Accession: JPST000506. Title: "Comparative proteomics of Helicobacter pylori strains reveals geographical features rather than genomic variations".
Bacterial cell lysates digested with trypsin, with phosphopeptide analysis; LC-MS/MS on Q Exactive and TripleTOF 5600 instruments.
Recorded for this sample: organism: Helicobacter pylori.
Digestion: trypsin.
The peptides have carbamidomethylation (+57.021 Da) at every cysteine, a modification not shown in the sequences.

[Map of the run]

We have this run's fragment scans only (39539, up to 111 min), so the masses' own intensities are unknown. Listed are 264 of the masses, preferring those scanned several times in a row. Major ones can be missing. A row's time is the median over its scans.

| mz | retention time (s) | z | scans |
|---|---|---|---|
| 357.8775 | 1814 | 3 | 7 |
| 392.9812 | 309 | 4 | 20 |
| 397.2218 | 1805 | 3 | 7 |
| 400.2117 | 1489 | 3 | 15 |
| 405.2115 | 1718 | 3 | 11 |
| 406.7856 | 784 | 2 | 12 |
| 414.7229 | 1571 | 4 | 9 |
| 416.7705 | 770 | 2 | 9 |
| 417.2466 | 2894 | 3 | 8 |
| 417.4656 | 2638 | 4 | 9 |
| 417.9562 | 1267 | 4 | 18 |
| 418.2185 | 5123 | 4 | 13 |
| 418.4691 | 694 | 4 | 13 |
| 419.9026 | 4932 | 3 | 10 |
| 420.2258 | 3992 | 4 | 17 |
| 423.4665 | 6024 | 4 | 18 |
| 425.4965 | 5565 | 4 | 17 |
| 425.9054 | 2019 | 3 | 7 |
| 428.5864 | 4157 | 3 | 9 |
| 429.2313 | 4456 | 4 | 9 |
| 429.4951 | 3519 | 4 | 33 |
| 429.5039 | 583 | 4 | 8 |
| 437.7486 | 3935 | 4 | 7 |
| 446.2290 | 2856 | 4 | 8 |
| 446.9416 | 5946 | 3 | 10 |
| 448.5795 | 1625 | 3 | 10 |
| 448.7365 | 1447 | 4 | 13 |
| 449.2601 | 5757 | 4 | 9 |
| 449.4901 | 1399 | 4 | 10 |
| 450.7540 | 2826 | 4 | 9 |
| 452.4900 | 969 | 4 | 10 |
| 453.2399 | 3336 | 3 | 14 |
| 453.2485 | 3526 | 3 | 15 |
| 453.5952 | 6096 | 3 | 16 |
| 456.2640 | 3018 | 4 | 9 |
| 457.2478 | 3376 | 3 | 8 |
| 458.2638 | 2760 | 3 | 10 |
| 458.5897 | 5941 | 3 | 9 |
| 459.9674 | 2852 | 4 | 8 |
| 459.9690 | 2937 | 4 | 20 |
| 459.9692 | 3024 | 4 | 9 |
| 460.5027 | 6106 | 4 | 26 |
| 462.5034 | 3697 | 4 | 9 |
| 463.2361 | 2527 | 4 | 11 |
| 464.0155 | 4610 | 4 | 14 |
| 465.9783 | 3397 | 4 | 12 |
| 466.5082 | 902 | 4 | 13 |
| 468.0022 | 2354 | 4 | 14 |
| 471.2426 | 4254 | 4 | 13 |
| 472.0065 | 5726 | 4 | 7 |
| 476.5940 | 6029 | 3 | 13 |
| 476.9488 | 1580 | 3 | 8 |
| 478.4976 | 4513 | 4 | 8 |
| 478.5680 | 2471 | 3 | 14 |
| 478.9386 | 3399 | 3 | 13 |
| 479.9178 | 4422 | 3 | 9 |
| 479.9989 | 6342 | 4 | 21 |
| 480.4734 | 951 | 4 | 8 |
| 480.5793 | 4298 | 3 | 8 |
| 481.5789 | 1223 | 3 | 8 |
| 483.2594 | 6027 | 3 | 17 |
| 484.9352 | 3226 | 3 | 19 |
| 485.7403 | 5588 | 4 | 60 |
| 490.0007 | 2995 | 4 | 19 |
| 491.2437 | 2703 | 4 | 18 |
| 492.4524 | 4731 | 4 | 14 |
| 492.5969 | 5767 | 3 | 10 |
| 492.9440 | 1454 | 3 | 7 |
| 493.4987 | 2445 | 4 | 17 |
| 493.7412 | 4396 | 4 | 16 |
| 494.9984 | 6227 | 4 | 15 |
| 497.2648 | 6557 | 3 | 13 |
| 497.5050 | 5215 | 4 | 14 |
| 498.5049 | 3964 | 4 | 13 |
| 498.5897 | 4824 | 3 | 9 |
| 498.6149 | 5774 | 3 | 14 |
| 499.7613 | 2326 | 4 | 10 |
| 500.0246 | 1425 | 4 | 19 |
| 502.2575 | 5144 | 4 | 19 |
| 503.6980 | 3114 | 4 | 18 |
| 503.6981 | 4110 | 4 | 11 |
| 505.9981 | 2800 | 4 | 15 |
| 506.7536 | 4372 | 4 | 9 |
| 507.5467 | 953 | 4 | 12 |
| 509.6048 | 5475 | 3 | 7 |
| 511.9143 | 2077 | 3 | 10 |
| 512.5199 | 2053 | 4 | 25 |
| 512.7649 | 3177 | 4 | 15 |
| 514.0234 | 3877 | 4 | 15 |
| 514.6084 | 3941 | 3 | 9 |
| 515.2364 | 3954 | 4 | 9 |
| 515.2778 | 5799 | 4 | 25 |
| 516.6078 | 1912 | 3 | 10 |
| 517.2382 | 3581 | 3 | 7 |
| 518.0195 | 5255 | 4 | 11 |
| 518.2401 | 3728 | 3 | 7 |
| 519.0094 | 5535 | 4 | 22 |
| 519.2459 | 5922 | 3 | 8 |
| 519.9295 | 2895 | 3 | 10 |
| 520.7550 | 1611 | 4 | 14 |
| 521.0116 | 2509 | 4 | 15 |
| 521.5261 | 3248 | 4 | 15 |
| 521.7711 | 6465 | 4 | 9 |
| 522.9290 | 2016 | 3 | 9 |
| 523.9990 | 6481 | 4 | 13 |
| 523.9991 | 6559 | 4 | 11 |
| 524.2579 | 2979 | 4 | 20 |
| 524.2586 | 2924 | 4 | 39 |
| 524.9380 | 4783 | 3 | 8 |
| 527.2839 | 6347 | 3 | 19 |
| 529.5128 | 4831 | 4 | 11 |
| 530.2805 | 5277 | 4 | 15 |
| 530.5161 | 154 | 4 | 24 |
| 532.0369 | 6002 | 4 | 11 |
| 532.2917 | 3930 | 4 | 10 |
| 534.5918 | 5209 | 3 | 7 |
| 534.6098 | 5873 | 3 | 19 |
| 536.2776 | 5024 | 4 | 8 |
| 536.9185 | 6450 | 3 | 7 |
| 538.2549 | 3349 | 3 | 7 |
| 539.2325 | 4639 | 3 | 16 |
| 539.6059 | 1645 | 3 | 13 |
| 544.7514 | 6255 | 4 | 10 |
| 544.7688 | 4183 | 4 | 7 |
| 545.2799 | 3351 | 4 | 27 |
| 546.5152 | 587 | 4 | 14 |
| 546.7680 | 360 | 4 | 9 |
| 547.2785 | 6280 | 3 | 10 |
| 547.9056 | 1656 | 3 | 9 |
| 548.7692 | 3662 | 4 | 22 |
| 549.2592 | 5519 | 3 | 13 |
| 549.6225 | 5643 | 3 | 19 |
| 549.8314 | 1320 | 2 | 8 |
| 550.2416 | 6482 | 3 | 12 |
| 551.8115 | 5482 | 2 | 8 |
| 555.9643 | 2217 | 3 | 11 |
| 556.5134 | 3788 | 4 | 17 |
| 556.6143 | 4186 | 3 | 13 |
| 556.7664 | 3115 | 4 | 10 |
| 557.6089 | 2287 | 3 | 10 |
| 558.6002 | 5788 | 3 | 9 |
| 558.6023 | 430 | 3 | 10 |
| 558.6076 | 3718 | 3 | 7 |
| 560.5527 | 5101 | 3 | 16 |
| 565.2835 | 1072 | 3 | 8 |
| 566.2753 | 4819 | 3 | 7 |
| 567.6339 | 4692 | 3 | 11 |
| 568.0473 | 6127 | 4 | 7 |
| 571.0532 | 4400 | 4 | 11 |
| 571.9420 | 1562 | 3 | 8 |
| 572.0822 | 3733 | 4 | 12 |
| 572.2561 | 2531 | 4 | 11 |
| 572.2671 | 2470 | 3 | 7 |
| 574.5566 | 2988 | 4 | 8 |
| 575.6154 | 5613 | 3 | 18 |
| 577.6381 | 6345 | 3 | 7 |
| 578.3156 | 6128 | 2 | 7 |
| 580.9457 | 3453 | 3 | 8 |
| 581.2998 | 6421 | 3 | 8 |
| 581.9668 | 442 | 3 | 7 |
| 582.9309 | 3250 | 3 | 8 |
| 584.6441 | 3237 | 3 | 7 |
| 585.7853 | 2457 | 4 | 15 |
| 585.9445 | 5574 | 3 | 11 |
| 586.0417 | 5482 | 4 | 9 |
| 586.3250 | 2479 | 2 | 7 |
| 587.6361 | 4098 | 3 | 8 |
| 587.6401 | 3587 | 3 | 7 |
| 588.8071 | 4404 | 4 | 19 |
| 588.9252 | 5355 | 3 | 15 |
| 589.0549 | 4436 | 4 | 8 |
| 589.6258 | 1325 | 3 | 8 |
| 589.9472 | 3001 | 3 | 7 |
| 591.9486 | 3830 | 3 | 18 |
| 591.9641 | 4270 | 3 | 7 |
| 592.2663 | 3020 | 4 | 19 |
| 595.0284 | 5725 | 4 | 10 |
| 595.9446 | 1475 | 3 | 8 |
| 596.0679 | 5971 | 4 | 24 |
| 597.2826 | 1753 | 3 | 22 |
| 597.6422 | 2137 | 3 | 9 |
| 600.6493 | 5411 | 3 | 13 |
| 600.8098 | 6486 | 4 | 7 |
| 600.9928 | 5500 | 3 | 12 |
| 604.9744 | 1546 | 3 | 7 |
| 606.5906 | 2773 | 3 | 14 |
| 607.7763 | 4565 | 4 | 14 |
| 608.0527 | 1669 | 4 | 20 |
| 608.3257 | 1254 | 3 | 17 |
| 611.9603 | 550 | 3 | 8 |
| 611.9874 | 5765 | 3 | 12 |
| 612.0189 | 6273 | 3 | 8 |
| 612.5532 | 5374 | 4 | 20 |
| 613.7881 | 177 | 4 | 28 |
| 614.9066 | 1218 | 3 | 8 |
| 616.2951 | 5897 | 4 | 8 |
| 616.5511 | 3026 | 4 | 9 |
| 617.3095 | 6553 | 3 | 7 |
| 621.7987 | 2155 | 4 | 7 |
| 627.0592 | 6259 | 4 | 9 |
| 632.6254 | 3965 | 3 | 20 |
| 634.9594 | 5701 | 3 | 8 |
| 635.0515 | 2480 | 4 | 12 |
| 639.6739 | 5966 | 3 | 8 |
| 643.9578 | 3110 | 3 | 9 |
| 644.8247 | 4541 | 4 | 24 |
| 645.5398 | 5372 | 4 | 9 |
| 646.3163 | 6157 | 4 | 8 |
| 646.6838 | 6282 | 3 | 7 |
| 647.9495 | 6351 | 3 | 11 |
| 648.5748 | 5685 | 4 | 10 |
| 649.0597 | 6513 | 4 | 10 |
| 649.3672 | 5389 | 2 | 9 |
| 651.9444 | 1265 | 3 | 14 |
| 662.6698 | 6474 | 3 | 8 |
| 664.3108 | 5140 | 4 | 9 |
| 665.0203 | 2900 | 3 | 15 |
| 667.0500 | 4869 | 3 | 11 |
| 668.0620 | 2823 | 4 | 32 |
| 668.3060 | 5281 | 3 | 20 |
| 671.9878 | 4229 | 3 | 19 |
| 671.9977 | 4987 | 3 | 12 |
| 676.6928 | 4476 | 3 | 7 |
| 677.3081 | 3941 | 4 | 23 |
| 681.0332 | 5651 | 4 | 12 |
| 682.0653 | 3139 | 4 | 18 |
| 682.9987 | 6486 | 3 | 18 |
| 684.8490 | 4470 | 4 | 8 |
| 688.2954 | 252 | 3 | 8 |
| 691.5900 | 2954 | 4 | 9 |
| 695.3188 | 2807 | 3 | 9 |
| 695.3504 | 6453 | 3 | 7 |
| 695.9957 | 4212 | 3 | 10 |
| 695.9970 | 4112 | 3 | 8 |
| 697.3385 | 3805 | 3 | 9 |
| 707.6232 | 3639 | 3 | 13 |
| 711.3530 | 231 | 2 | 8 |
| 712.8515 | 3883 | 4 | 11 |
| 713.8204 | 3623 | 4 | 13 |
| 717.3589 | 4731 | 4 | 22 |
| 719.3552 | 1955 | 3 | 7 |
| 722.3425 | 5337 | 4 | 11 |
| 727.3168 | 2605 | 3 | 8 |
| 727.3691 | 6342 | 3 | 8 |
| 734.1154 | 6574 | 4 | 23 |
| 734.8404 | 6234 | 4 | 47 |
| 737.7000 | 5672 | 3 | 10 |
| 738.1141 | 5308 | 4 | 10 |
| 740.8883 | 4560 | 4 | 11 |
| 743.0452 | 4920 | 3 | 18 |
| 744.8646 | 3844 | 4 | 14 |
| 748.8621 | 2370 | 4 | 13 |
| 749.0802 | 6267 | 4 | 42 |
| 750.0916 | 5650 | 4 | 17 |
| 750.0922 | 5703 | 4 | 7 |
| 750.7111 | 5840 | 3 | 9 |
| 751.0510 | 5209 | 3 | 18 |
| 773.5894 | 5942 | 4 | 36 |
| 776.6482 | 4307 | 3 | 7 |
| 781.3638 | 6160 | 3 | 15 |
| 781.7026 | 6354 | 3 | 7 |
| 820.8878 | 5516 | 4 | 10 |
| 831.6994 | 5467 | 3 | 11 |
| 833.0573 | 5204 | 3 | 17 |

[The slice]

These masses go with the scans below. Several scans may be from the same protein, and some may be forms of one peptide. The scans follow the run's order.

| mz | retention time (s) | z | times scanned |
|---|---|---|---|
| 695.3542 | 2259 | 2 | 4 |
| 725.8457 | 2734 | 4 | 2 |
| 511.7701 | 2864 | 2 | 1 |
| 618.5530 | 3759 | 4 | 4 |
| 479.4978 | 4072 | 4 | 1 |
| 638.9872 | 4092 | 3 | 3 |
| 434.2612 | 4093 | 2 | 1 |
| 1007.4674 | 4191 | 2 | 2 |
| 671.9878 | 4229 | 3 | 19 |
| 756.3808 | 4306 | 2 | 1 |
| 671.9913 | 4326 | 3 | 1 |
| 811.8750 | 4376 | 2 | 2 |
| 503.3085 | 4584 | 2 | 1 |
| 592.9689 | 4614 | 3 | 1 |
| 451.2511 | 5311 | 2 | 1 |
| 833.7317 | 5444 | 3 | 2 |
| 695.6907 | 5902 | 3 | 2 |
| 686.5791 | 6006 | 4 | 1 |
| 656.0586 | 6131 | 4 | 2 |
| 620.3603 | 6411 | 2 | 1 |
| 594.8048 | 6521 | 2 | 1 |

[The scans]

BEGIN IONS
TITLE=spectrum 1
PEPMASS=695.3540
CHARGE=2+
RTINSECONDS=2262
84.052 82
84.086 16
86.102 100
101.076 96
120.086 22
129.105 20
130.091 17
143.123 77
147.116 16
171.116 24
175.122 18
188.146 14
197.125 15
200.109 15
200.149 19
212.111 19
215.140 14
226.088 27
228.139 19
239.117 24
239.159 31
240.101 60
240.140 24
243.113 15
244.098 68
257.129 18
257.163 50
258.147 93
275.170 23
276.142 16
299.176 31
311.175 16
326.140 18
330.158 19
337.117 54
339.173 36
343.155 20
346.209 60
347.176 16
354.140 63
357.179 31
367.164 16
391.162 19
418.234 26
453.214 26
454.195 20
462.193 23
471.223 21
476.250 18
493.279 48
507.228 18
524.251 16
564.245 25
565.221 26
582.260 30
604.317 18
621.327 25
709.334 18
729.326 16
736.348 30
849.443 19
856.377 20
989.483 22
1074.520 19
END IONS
Shortlist: {"GLQQNLDQFAQK": "99%"}
Source protein: TonB C-terminal domain-containing protein (EC574_07625, A0A438ZE24)
Peak identities: 258.147 y2-17; 143.123 a2; 346.209 y3; 257.163 y2-18; 493.279 y4; 299.176 b3; 357.179 int(LDQ); 736.348 y6; 621.327 y5; 171.116 b2; 275.170 y2; 462.193 int(DQFA); 471.223 int(QNLD); 129.105 y1-18; 391.162 int(DQF); 1074.520 y9-17; 849.443 y7; 476.250 y4-17; 604.317 y5-17; 130.091 y1-17; 147.116 y1; 347.176 int(QFA); 524.251 b5-17

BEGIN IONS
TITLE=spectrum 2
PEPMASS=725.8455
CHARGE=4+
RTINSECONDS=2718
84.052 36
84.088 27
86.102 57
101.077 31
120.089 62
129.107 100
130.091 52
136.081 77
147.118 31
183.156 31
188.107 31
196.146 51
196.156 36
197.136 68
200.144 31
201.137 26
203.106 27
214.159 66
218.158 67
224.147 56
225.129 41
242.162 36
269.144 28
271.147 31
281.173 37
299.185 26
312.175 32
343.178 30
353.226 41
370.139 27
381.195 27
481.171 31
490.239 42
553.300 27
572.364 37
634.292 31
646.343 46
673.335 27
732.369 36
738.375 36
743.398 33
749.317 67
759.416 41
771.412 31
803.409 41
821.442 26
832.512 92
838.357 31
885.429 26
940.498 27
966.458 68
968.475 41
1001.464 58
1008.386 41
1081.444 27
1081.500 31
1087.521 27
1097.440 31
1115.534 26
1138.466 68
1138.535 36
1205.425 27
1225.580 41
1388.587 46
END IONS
Shortlist: {"QLGVFGERPIANTEYSGDYAQRDDAK": "90%"}
Source protein: DNA-directed RNA polymerase subunit alpha (rpoA, Q9ZJT5)
Peak identities: 129.107 y1-18; 966.458 y8; 218.158 y2; 214.159 a2; 224.147 b2-18; 130.091 y1-17; 1388.587 y12; 490.239 int(FGER); 803.409 y7; 1225.580 y11; 225.129 b2-17; 281.173 b3-18; 242.162 b2; 732.369 y6; 1138.535 y10; 147.118 y1; 200.144 y2-18; 1081.500 y9; 343.178 int(GER); 299.185 b3

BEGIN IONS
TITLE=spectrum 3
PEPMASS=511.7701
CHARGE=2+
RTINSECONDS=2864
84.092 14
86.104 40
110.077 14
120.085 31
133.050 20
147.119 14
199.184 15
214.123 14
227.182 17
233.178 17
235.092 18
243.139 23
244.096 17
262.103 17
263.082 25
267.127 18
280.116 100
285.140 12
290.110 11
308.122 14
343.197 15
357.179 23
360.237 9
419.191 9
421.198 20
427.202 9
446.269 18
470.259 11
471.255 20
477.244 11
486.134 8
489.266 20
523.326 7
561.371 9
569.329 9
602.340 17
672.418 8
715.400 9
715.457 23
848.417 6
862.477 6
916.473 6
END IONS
Shortlist: {"CFLLENVK": "99%"}
Source protein: Cytosine-specific methyltransferase (HPKE_12830, A0A7G1HNX1)
Peak identities: 280.116 a2; 120.085 immonium F; 357.179 int(LEN); 715.457 y6; 421.198 b3; 489.266 y4; 471.255 y4-18; 602.340 y5; 343.197 y3-17; 147.119 y1; 470.259 int(LLEN); 360.237 y3; 862.477 y7

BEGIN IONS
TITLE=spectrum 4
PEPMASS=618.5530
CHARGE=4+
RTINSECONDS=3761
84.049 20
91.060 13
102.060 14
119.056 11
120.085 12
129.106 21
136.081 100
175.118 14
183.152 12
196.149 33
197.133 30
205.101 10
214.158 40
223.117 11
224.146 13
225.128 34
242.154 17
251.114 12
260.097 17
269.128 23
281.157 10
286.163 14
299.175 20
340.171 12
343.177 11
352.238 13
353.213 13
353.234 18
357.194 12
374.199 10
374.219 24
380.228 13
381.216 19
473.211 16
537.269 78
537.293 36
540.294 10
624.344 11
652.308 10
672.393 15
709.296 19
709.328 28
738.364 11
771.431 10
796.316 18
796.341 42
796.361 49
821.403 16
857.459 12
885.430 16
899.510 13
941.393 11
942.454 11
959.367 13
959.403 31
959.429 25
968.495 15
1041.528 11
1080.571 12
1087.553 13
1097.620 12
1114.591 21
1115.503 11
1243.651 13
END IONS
Shortlist: {"QLGVFGERPIANTEYSGDYAQR": "90%"}
Source protein: DNA-directed RNA polymerase subunit alpha (rpoA, Q9ZJT5)
Peak identities: 537.269 y4; 796.361 y7; 214.158 a2; 225.128 b2-17; 709.328 y6; 959.429 y8; 374.219 y3; 299.175 b3; 381.216 b4-17; 242.154 b2; 286.163 y2-17; 175.118 y1; 380.228 b4-18; 224.146 b2-18; 1097.620 b10; 357.194 y3-17; 1080.571 b10-17; 343.177 int(GER); 941.393 y8-18; 1115.503 y20(2+); 540.294 b10-18(2+); 281.157 b3-18; 652.308 y5

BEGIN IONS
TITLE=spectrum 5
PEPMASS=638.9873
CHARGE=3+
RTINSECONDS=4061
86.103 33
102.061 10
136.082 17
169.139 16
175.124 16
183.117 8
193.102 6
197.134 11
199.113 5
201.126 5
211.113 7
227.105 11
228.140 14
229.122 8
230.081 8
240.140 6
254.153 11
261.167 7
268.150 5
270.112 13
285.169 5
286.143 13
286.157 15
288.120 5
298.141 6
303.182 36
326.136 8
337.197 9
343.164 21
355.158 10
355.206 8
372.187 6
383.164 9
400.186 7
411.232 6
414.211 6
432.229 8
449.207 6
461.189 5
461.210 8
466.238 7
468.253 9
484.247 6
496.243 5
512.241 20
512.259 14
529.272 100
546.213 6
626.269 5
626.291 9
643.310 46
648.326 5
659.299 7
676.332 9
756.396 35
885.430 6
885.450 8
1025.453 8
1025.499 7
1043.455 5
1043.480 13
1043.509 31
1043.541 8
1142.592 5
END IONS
Shortlist: {"LNDLGYPVGTELNPEQR": "99%"}
Source protein: a variant or close relative of DNA-directed RNA polymerase subunit alpha (rpoA, Q9ZJT5)
Peak identities: 529.272 y4; 643.310 y5; 303.182 y2; 756.396 y6; 1043.509 y9; 343.164 b3; 512.241 y4-17; 175.124 y1; 286.157 y2-17; 228.140 b2; 286.143 int(DLG); 270.112 int(GTE-18); 254.153 int(PVG); 197.134 int(PV); 227.105 int(PE); 355.158 int(PEQ); 676.332 b6; 626.291 y5-17; 885.450 y7; 230.081 int(ND); 229.122 int(DL); 326.136 b3-17; 355.206 int(PVGT); 432.229 y3; 1025.499 y9-18; 400.186 int(NDLG); 659.299 b6-17; 211.113 b2-17; 484.247 int(PVGTE); 414.211 y3-18; 449.207 int(DLGY); 201.126 int(DL-28); 496.243 b5-17; 199.113 int(PE-28); 288.120 int(GTE); 285.169 y2-18; 1142.592 y10

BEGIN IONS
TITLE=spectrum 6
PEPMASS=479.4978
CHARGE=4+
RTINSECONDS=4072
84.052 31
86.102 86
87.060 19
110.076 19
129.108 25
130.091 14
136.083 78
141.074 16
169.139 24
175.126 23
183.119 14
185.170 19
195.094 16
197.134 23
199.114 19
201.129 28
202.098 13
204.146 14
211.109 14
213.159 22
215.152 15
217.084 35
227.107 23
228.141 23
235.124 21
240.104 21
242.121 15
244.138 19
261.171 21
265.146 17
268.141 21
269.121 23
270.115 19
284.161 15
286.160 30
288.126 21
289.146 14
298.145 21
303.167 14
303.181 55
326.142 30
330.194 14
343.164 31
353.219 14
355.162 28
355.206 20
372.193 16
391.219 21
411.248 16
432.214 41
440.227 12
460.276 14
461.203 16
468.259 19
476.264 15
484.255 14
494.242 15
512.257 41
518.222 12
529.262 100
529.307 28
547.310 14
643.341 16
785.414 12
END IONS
Same neutral mass as scan 5, at another charge and at about the same time. Shared peaks include scan 5's b2, b3, y1, y2 and y4.
Shortlist: {"LNDLGYPVGTELNPEQR": "90%"}
Source protein: a variant or close relative of DNA-directed RNA polymerase subunit alpha (rpoA, Q9ZJT5)
Peak identities: 529.262 y4; 303.181 y2; 512.257 y4-17; 432.214 y3; 343.164 b3; 286.160 y2-17; 326.142 b3-17; 355.162 int(PEQ); 228.141 b2; 175.126 y1; 288.126 int(GTE); 355.206 int(PVGT); 270.115 int(GTE-18); 265.146 y4(2+); 643.341 y5; 211.109 b2-17

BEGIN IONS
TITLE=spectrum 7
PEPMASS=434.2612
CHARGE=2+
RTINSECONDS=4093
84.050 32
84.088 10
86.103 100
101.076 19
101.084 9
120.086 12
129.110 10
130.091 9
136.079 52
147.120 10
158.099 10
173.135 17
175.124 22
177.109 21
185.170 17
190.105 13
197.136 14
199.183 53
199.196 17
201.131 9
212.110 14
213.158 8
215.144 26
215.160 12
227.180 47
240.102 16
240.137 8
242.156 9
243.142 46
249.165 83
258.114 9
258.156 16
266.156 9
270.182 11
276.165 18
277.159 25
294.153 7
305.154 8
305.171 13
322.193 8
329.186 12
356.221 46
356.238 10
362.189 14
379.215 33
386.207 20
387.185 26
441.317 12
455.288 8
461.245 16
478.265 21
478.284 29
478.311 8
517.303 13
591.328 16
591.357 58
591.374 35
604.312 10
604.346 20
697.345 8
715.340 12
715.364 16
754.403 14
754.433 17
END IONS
Shortlist: {"LYIVGFR": "95%"}
Source protein: Cytosine-specific methyltransferase (HPKE_12830, A0A7G1HNX1)
Peak identities: 249.165 a2; 136.079 immonium Y; 591.374 y5; 379.215 y3; 478.284 y4; 277.159 b2; 175.124 y1; 754.433 y6; 362.189 y3-17; 305.171 y2-17; 270.182 int(IVG); 158.099 y1-17; 322.193 y2

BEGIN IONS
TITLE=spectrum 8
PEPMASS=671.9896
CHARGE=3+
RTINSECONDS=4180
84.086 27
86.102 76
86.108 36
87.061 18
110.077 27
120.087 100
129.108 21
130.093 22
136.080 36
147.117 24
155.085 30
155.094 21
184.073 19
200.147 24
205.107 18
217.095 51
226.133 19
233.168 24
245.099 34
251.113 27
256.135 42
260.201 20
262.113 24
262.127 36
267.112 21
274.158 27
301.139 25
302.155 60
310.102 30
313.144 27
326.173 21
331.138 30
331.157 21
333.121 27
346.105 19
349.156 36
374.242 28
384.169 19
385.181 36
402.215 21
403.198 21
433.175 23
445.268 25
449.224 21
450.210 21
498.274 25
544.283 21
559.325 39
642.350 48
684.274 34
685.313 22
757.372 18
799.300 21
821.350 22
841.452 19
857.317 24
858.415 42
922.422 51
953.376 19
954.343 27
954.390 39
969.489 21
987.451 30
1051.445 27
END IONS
Shortlist: {"FNSVTPGFIETDM[Oxidation]NANLK": "99%"}
Source protein: 3-oxoacyl-[acyl-carrier-protein] reductase (fabG, A0A7K1P154)
Peak identities: 922.422 y8; 642.350 y6-64; 559.325 y5; 349.156 b3; 245.099 b2-17; 331.138 b3-18; 374.242 y3; 1051.445 y9; 333.121 int(M[Oxidation]NA); 445.268 y4; 262.113 b2; 147.117 y1; 821.350 y7; 685.313 b7-18; 544.283 int(PGFIE); 403.198 int(TPGF); 260.201 y2; 757.372 y7-64

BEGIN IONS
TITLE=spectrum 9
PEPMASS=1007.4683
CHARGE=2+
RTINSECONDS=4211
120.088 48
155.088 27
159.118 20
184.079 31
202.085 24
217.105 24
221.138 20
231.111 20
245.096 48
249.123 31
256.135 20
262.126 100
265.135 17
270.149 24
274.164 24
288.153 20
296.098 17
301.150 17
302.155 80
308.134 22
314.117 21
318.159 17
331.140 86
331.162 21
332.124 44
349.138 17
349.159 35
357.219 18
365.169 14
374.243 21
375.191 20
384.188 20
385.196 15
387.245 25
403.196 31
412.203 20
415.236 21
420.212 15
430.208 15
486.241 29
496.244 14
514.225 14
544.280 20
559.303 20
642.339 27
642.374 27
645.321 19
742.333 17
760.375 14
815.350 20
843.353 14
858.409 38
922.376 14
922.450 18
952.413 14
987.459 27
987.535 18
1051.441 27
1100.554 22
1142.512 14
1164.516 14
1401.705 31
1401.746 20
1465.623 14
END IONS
Same neutral mass as scan 8, in a different charge state. Shared peaks include scan 8's b3, y3 and y9.
Shortlist: {"FNSVTPGFIETDM[Oxidation]NANLK": "90%"}
Source protein: 3-oxoacyl-[acyl-carrier-protein] reductase (fabG, A0A7K1P154)
Peak identities: 262.126 b2; 331.140 b3-18; 302.155 int(PGF); 245.096 b2-17; 332.124 b3-17; 349.159 b3; 1401.705 y13-64; 403.196 int(TPGF); 1051.441 y9; 270.149 int(SVT-18); 1100.554 y10-64; 374.243 y3; 415.236 int(PGFI); 288.153 int(SVT); 544.280 int(PGFIE); 256.135 int(TPG); 559.303 y5; 645.321 int(PGFIET); 357.219 y3-17; 922.450 y8; 301.150 int(NSV); 430.208 b4-18; 1164.516 y10

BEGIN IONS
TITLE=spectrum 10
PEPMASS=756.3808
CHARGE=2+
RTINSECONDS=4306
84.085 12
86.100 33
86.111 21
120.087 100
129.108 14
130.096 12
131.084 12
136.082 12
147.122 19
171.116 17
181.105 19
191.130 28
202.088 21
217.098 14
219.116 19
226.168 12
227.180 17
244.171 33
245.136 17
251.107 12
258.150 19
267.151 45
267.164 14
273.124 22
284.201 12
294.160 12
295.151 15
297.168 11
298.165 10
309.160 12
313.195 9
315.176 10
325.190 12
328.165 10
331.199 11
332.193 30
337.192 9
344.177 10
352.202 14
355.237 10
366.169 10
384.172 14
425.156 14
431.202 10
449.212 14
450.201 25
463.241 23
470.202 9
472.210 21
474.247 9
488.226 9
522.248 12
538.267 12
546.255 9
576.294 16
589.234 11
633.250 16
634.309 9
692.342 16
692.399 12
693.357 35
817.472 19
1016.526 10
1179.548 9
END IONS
Shortlist: {"FFNSAQAGIIMGQK": "90%"}
Source protein: a variant or close relative of L-seryl-tRNA(Sec) selenium transferase (selA, A0A7K1NZG4)
Peak identities: 267.151 a2; 86.100 immonium L/I; 332.193 y3; 463.241 y4; 258.150 y2-17; 817.472 y8; 576.294 y5; 295.151 b2; 315.176 y3-17; 1016.526 y10

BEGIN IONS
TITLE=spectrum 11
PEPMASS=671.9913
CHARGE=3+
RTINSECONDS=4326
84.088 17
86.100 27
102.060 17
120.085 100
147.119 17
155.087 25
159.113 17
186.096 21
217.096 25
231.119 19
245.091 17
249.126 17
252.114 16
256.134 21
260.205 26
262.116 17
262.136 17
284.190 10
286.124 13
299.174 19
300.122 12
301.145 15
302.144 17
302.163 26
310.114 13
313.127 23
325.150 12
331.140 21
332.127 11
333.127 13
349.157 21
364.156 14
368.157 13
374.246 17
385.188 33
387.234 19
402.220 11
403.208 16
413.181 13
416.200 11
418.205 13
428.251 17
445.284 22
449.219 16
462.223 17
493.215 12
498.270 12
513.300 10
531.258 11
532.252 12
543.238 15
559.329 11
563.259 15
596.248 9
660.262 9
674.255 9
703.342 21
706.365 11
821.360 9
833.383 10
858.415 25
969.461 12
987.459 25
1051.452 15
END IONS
Same precursor as scan 8, but 2 min later. Recurring here: scan 8's b2, b3, y1, y2, y3, y5, y7 and y9.
Shortlist: {"FNSVTPGFIETDM[Oxidation]NANLK": "99%"}
Source protein: 3-oxoacyl-[acyl-carrier-protein] reductase (fabG, A0A7K1P154)
Peak identities: 120.085 a1; 86.100 immonium L/I; 260.205 y2; 445.284 y4; 703.342 b7; 256.134 int(TPG); 331.140 b3-18; 349.157 b3; 299.174 int(ANL); 262.116 b2; 428.251 y4-17; 374.246 y3; 147.119 y1; 245.091 b2-17; 403.208 int(TPGF); 1051.452 y9; 333.127 int(M[Oxidation]NA); 532.252 b5-17; 332.127 b3-17; 559.329 y5; 706.365 y6; 531.258 b5-18; 833.383 y15(2+); 821.360 y7

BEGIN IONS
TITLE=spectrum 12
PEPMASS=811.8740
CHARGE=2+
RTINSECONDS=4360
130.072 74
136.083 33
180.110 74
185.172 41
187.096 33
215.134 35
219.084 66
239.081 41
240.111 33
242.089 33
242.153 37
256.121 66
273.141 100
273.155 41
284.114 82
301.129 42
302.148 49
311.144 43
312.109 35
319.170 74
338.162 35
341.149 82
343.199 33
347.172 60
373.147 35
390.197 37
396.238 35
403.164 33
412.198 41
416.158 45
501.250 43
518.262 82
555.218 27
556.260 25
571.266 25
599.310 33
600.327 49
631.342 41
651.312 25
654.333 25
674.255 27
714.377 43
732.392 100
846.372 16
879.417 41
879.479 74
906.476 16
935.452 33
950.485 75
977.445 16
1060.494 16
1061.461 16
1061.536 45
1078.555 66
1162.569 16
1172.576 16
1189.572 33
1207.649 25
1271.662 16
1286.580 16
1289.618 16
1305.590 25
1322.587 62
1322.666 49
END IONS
Shortlist: {"NWDEQAFTIQASGR": "99%"}
Source protein: Cytosine-specific methyltransferase (F7218_06885, A0A1Q2RT91)
Peak identities: 273.141 a2; 732.392 y7; 518.262 y5; 284.114 b2-17; 950.485 y9; 319.170 y3; 879.479 y8; 1078.555 y10; 347.172 int(QAF); 302.148 y3-17; 1322.666 y12; 416.158 b3; 1061.536 y10-17; 501.250 y5-17; 714.377 y7-18; 301.129 b2; 631.342 y6; 390.197 y4; 215.134 int(TI); 343.199 int(TIQ); 1189.572 y11-18; 1207.649 y11; 1305.590 y12-17; 1286.580 b11-18

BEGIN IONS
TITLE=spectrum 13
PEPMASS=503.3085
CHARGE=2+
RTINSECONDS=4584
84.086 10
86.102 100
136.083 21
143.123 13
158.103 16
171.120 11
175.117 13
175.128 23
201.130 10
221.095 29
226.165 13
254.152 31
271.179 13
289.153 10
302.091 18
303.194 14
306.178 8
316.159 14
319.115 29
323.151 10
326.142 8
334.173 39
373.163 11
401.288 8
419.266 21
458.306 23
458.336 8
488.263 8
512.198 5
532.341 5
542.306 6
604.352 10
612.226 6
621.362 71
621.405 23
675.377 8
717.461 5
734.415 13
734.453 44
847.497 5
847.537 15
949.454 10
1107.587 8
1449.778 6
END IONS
Shortlist: {"GTIIYGLIR": "50%", "GTIIYGIIR": "50%"}
These differ only by I and L, which have the same mass.
Source protein: Cytosine-specific methyltransferase (HPKE_12830, A0A7G1HNX1)
Peak identities, assuming the first: 621.362 y5; 734.453 y6; 334.173 int(IYG); 254.152 b3-18; 458.306 y4; 847.537 y7; 175.117 y1; 271.179 y2-17; 604.352 y5-17; 401.288 y3

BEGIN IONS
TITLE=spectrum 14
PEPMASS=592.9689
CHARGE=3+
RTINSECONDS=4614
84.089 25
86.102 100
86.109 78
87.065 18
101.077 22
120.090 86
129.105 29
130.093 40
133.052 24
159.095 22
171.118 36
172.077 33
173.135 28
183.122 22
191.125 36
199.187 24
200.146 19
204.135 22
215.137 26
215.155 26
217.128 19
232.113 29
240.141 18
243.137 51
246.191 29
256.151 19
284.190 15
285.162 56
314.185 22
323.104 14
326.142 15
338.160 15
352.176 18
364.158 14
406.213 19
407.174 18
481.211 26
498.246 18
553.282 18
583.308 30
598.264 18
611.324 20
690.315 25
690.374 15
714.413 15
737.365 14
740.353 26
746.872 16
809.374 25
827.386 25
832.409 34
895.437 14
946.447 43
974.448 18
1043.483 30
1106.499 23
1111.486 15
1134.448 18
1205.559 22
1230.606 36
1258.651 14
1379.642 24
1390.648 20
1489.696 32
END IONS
Shortlist: {"IGNLPDRELESFCVK": "99%"}
Source protein: L-seryl-tRNA(Sec) selenium transferase (selA, A0A7K1NZG4)
Peak identities: 285.162 b3; 171.118 b2; 832.409 y14(2+); 246.191 y2; 129.105 y1-18; 690.315 y11(2+); 1379.642 y11; 406.213 y3; 553.282 y4; 498.246 y12(3+); 746.872 y12(2+); 895.437 b8

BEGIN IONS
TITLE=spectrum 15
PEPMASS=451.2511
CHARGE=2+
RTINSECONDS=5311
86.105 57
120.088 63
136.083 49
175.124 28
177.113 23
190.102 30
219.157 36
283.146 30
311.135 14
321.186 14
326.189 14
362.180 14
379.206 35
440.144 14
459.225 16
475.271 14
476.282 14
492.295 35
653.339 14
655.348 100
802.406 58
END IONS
Shortlist: {"VFYIGFR": "99%"}
Source protein: Cytosine-specific methyltransferase (F7218_06885, A0A1Q2RT91)
Peak identities: 655.348 y5; 802.406 y6; 219.157 a2; 379.206 y3; 492.295 y4; 283.146 int(FY-28); 175.124 y1; 311.135 int(FY); 362.180 y3-17; 475.271 y4-17

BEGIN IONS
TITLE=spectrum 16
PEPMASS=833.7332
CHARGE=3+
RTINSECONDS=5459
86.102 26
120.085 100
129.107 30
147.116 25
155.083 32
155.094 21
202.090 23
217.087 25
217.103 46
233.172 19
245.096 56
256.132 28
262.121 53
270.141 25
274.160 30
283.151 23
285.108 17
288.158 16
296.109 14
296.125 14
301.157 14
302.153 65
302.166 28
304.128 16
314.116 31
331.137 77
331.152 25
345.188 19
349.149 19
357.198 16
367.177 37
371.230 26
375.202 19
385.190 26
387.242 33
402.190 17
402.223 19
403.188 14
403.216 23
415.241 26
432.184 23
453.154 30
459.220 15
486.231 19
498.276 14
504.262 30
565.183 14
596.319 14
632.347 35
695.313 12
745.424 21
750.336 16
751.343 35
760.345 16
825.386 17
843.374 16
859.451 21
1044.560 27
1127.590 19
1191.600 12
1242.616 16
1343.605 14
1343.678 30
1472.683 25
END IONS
Compared with scan 11, the neutral mass is about 485.23 Da heavier. Recurring here: that scan's b2, b3 and y1. Shifted by that mass: that scan's y2 to 745.424 (y6 here), y5 to 1044.560 (y9 here), y6 to 1191.600 (y10 here).
Shortlist: {"FNSVTPGFIETDM[Oxidation]NANLKDELK": "90%"}
Source protein: 3-oxoacyl-[acyl-carrier-protein] reductase (fabG, A0A7K1P154)
Peak identities: 120.085 a1; 331.137 b3-18; 302.153 int(PGF); 245.096 b2-17; 262.121 b2; 632.347 y5; 504.262 y4; 1343.678 y12-64; 256.132 int(TPG); 1044.560 y9; 371.230 y3-18; 270.141 int(SVT-18); 147.116 y1; 745.424 y6; 859.451 y7; 349.149 b3; 1127.590 y10-64; 402.190 int(NSVT); 825.386 y14(2+); 288.158 int(SVT); 760.345 y13-17(2+); 1242.616 y11-64; 596.319 y10(2+); 403.188 int(TPGF); 695.313 y12-18(2+); 1191.600 y10

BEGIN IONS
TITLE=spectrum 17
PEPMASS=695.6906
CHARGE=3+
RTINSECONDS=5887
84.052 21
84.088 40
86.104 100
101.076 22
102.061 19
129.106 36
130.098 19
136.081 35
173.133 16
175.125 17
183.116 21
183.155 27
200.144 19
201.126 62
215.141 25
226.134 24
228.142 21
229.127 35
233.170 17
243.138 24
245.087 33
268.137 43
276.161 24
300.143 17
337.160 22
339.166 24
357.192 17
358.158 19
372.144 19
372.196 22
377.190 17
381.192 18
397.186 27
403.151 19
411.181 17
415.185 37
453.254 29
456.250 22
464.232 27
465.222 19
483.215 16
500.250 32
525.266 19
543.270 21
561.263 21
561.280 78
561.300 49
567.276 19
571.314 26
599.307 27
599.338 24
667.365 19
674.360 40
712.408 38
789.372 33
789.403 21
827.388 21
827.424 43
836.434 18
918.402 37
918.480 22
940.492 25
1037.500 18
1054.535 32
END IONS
Shortlist: {"KNEQVIDLNLEDVPSDEK": "99%"}
Source protein: a variant or close relative of TonB C-terminal domain-containing protein (EC574_07625, A0A438ZE24)
Peak identities: 827.424 b7; 674.360 y6; 712.408 b6; 918.402 y8; 129.106 y1-18; 789.372 y7; 1054.535 b9; 500.250 b4; 599.307 b5; 571.314 a5; 940.492 b8; 243.138 b2; 276.161 y2; 372.196 b3; 456.250 int(QVID); 358.158 int(LED); 1037.500 b9-17; 483.215 b4-17

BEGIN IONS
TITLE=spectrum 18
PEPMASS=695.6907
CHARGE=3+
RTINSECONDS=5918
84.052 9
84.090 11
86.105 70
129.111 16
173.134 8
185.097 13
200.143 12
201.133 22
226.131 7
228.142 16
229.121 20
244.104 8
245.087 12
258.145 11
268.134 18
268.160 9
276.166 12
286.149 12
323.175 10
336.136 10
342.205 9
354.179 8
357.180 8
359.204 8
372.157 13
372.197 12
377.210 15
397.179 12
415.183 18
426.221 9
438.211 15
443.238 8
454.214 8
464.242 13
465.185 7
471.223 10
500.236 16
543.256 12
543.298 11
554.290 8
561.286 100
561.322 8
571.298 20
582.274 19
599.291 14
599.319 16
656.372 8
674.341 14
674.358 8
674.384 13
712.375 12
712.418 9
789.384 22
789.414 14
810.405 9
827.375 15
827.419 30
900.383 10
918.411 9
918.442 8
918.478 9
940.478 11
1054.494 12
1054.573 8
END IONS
Same precursor as scan 17. The peaks in common include that scan's b3, b5, b6, b7, b8, y2, y7 and y8.
Shortlist: {"KNEQVIDLNLEDVPSDEK": "99%"}
Source protein: a variant or close relative of TonB C-terminal domain-containing protein (EC574_07625, A0A438ZE24)
Peak identities: 827.419 b7; 789.384 y7; 582.274 b5-17; 599.319 b5; 500.236 b4; 674.341 y6; 372.157 int(NEQ); 372.197 b3; 276.166 y2; 258.145 y2-18; 940.478 b8; 900.383 y8-18; 471.223 int(NEQV); 810.405 b7-17; 918.411 y8; 342.205 int(IDL); 712.418 b6; 354.179 b3-18; 357.180 int(EQV); 1054.573 b9

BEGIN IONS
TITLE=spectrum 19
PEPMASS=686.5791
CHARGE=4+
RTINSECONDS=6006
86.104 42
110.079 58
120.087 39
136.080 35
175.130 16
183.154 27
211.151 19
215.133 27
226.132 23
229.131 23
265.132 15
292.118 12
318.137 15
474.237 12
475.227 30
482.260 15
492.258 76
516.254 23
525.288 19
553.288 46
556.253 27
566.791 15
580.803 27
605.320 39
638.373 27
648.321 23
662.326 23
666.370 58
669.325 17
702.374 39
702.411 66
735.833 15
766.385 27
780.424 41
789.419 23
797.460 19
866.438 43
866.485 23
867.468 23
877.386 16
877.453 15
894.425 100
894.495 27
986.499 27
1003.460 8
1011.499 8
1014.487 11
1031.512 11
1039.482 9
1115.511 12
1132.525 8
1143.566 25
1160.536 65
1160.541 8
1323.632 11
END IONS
Shortlist: {"RNPNAINNHEYFIGSYSPIFM[Oxidation]SR": "99%"}
Source protein: Cytosine-specific methyltransferase (F7218_06885, A0A1Q2RT91)
Peak identities: 894.425 b8; 492.258 y4-64; 666.370 b6; 553.288 b5; 780.424 b7; 136.080 b2(2+); 556.253 y4; 580.803 b10(2+); 638.373 a6; 766.385 y6; 1143.566 b10-17; 516.254 b9(2+); 662.326 b11(2+); 789.419 y7-64; 525.288 a5; 669.325 y5; 877.453 b8-17; 482.260 b4; 735.833 b12(2+); 1014.487 b9-17; 1031.512 b9; 1323.632 b11; 1039.482 y17(2+); 1160.541 b10

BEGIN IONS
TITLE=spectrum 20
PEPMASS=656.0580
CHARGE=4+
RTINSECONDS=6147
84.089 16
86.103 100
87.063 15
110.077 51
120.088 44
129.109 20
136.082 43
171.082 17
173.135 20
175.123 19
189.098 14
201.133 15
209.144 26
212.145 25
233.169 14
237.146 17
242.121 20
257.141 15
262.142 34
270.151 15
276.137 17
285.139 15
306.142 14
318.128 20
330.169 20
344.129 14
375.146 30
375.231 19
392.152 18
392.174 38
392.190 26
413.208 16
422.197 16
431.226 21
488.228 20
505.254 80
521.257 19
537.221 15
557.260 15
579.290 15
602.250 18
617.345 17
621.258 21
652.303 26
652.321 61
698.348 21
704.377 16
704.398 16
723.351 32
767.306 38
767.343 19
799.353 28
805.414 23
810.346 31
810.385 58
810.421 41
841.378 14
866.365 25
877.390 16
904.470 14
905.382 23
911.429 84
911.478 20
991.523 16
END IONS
Shortlist: {"M[Oxidation]KTEDFHHVIDNNLTSAFIGCR": "99%"}
Source protein: 3-oxoacyl-[acyl-carrier-protein] reductase (fabG, A0A7K1P154)
Peak identities: 911.429 y8; 505.254 y4; 652.321 y5; 810.385 y7; 392.174 y3; 723.351 y6; 375.146 y3-17; 799.353 b13(2+); 905.382 b7; 621.258 b5; 488.228 b4-18; 318.128 y2-17; 521.257 int(FHHV); 175.123 y1; 276.137 b2; 422.197 int(FHH); 877.390 a7; 557.260 b5-64; 537.221 int(DFHH); 306.142 int(SAF); 841.378 b7-64; 189.098 b3(2+)

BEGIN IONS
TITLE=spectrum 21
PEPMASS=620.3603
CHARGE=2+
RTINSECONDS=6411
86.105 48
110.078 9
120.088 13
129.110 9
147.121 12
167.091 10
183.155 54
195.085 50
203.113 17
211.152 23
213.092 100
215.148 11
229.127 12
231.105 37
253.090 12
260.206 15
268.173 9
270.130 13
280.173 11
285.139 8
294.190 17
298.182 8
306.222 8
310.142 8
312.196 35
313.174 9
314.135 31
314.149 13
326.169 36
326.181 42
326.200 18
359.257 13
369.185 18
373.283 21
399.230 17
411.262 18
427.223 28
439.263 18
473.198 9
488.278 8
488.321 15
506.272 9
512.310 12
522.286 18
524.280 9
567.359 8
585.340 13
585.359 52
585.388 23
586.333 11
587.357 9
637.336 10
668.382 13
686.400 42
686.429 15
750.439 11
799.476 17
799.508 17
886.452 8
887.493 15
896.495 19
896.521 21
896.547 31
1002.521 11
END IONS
Shortlist: {"ETLPITPDLLK": "99%"}
Source protein: L-seryl-tRNA(Sec) selenium transferase (selA, A0A7K1NZG4)
Peak identities: 213.092 b2-18; 585.359 y5; 326.181 int(PDL); 686.400 y6; 231.105 b2; 326.169 b3-18; 312.196 int(TLP); 314.135 int(TPD); 896.547 y8; 427.223 int(ITPD); 373.283 y3; 439.263 int(PDLL); 203.113 a2; 294.190 int(TLP-18); 799.508 y7; 260.206 y2; 488.321 y4; 668.382 y6-18; 637.336 b6-18; 524.280 int(PITPD); 567.359 y5-18

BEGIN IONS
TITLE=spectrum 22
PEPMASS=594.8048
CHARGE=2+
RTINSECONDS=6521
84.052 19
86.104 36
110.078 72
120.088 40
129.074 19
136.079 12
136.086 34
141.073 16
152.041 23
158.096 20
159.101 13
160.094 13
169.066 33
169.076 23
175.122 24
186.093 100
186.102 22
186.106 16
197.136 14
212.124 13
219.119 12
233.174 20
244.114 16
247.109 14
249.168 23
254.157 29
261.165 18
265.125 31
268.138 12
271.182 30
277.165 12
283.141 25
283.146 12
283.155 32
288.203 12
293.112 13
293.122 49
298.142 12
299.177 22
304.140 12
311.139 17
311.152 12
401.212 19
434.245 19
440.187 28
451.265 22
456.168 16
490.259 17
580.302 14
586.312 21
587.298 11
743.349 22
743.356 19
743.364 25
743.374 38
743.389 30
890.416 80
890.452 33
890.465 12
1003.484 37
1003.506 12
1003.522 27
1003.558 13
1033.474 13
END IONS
Shortlist: {"GQLFYEYLR": "99%"}
Source protein: Cytosine-specific methyltransferase (F7218_06885, A0A1Q2RT91)
Peak identities: 186.093 b2; 743.374 y5; 890.452 y6; 169.066 b2-17; 271.182 a3; 440.187 int(FYE); 1003.522 y7; 175.122 y1; 451.265 y3; 299.177 b3; 586.312 precursor-17(2+); 158.096 a2; 434.245 y3-17; 580.302 y4; 288.203 y2

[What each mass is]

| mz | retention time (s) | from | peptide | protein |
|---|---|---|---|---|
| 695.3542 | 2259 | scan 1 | GLQQNLDQFAQK | TonB C-terminal domain-containing protein (A0A438ZE24) |
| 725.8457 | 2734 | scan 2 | QLGVFGERPIANTEYSGDYAQRDDAK | rpoA |
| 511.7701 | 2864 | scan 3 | CFLLENVK | Cytosine-specific methyltransferase (A0A7G1HNX1) |
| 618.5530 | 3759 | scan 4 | QLGVFGERPIANTEYSGDYAQR | rpoA |
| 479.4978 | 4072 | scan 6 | LNDLGYPVGTELNPEQR | a variant or close relative of rpoA |
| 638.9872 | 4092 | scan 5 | LNDLGYPVGTELNPEQR | a variant or close relative of rpoA |
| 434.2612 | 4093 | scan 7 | LYIVGFR | Cytosine-specific methyltransferase (A0A7G1HNX1) |
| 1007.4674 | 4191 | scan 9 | FNSVTPGFIETDM[Oxidation]NANLK | fabG |
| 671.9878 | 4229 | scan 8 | FNSVTPGFIETDM[Oxidation]NANLK | fabG |
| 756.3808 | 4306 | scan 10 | FFNSAQAGIIMGQK | a variant or close relative of selA |
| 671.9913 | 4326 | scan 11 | FNSVTPGFIETDM[Oxidation]NANLK | fabG |
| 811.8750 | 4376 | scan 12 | NWDEQAFTIQASGR | Cytosine-specific methyltransferase (A0A1Q2RT91) |
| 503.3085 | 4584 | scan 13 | GTIIYGLIR (I or L uncertain) | Cytosine-specific methyltransferase (A0A7G1HNX1) |
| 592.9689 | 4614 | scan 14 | IGNLPDRELESFCVK | selA |
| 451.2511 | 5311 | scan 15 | VFYIGFR | Cytosine-specific methyltransferase (A0A1Q2RT91) |
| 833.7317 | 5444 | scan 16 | FNSVTPGFIETDM[Oxidation]NANLKDELK | fabG |
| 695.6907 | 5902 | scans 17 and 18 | KNEQVIDLNLEDVPSDEK | a variant or close relative of TonB C-terminal domain-containing protein (A0A438ZE24) |
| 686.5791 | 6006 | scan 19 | RNPNAINNHEYFIGSYSPIFM[Oxidation]SR | Cytosine-specific methyltransferase (A0A1Q2RT91) |
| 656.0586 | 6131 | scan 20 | M[Oxidation]KTEDFHHVIDNNLTSAFIGCR | fabG |
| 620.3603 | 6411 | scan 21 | ETLPITPDLLK | selA |
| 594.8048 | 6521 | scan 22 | GQLFYEYLR | Cytosine-specific methyltransferase (A0A1Q2RT91) |

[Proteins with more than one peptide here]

- Scans 1, 17 and 18: 2 peptides of TonB C-terminal domain-containing protein (EC574_07625, A0A438ZE24) or of its close relatives.
- Scans 2, 4, 5 and 6: 3 peptides of DNA-directed RNA polymerase subunit alpha (rpoA, Q9ZJT5) or of its close relatives.
- Scans 3, 7 and 13: 3 peptides of Cytosine-specific methyltransferase (HPKE_12830, A0A7G1HNX1). These scans cover residues 91-99, 108-115 and 159-165 of its 319 residues.
- Scans 8, 9, 11, 16 and 20: 3 peptides of 3-oxoacyl-[acyl-carrier-protein] reductase (fabG, A0A7K1P154). These scans cover residues 102-123 and 180-201 of its 247 residues.
- Scans 10, 14 and 21: 3 peptides of L-seryl-tRNA(Sec) selenium transferase (selA, A0A7K1NZG4) or of its close relatives.
- Scans 12, 15, 19 and 22: 4 peptides of Cytosine-specific methyltransferase (F7218_06885, A0A1Q2RT91). These scans cover residues 90-98, 158-164, 205-227 and 232-245 of its 327 residues.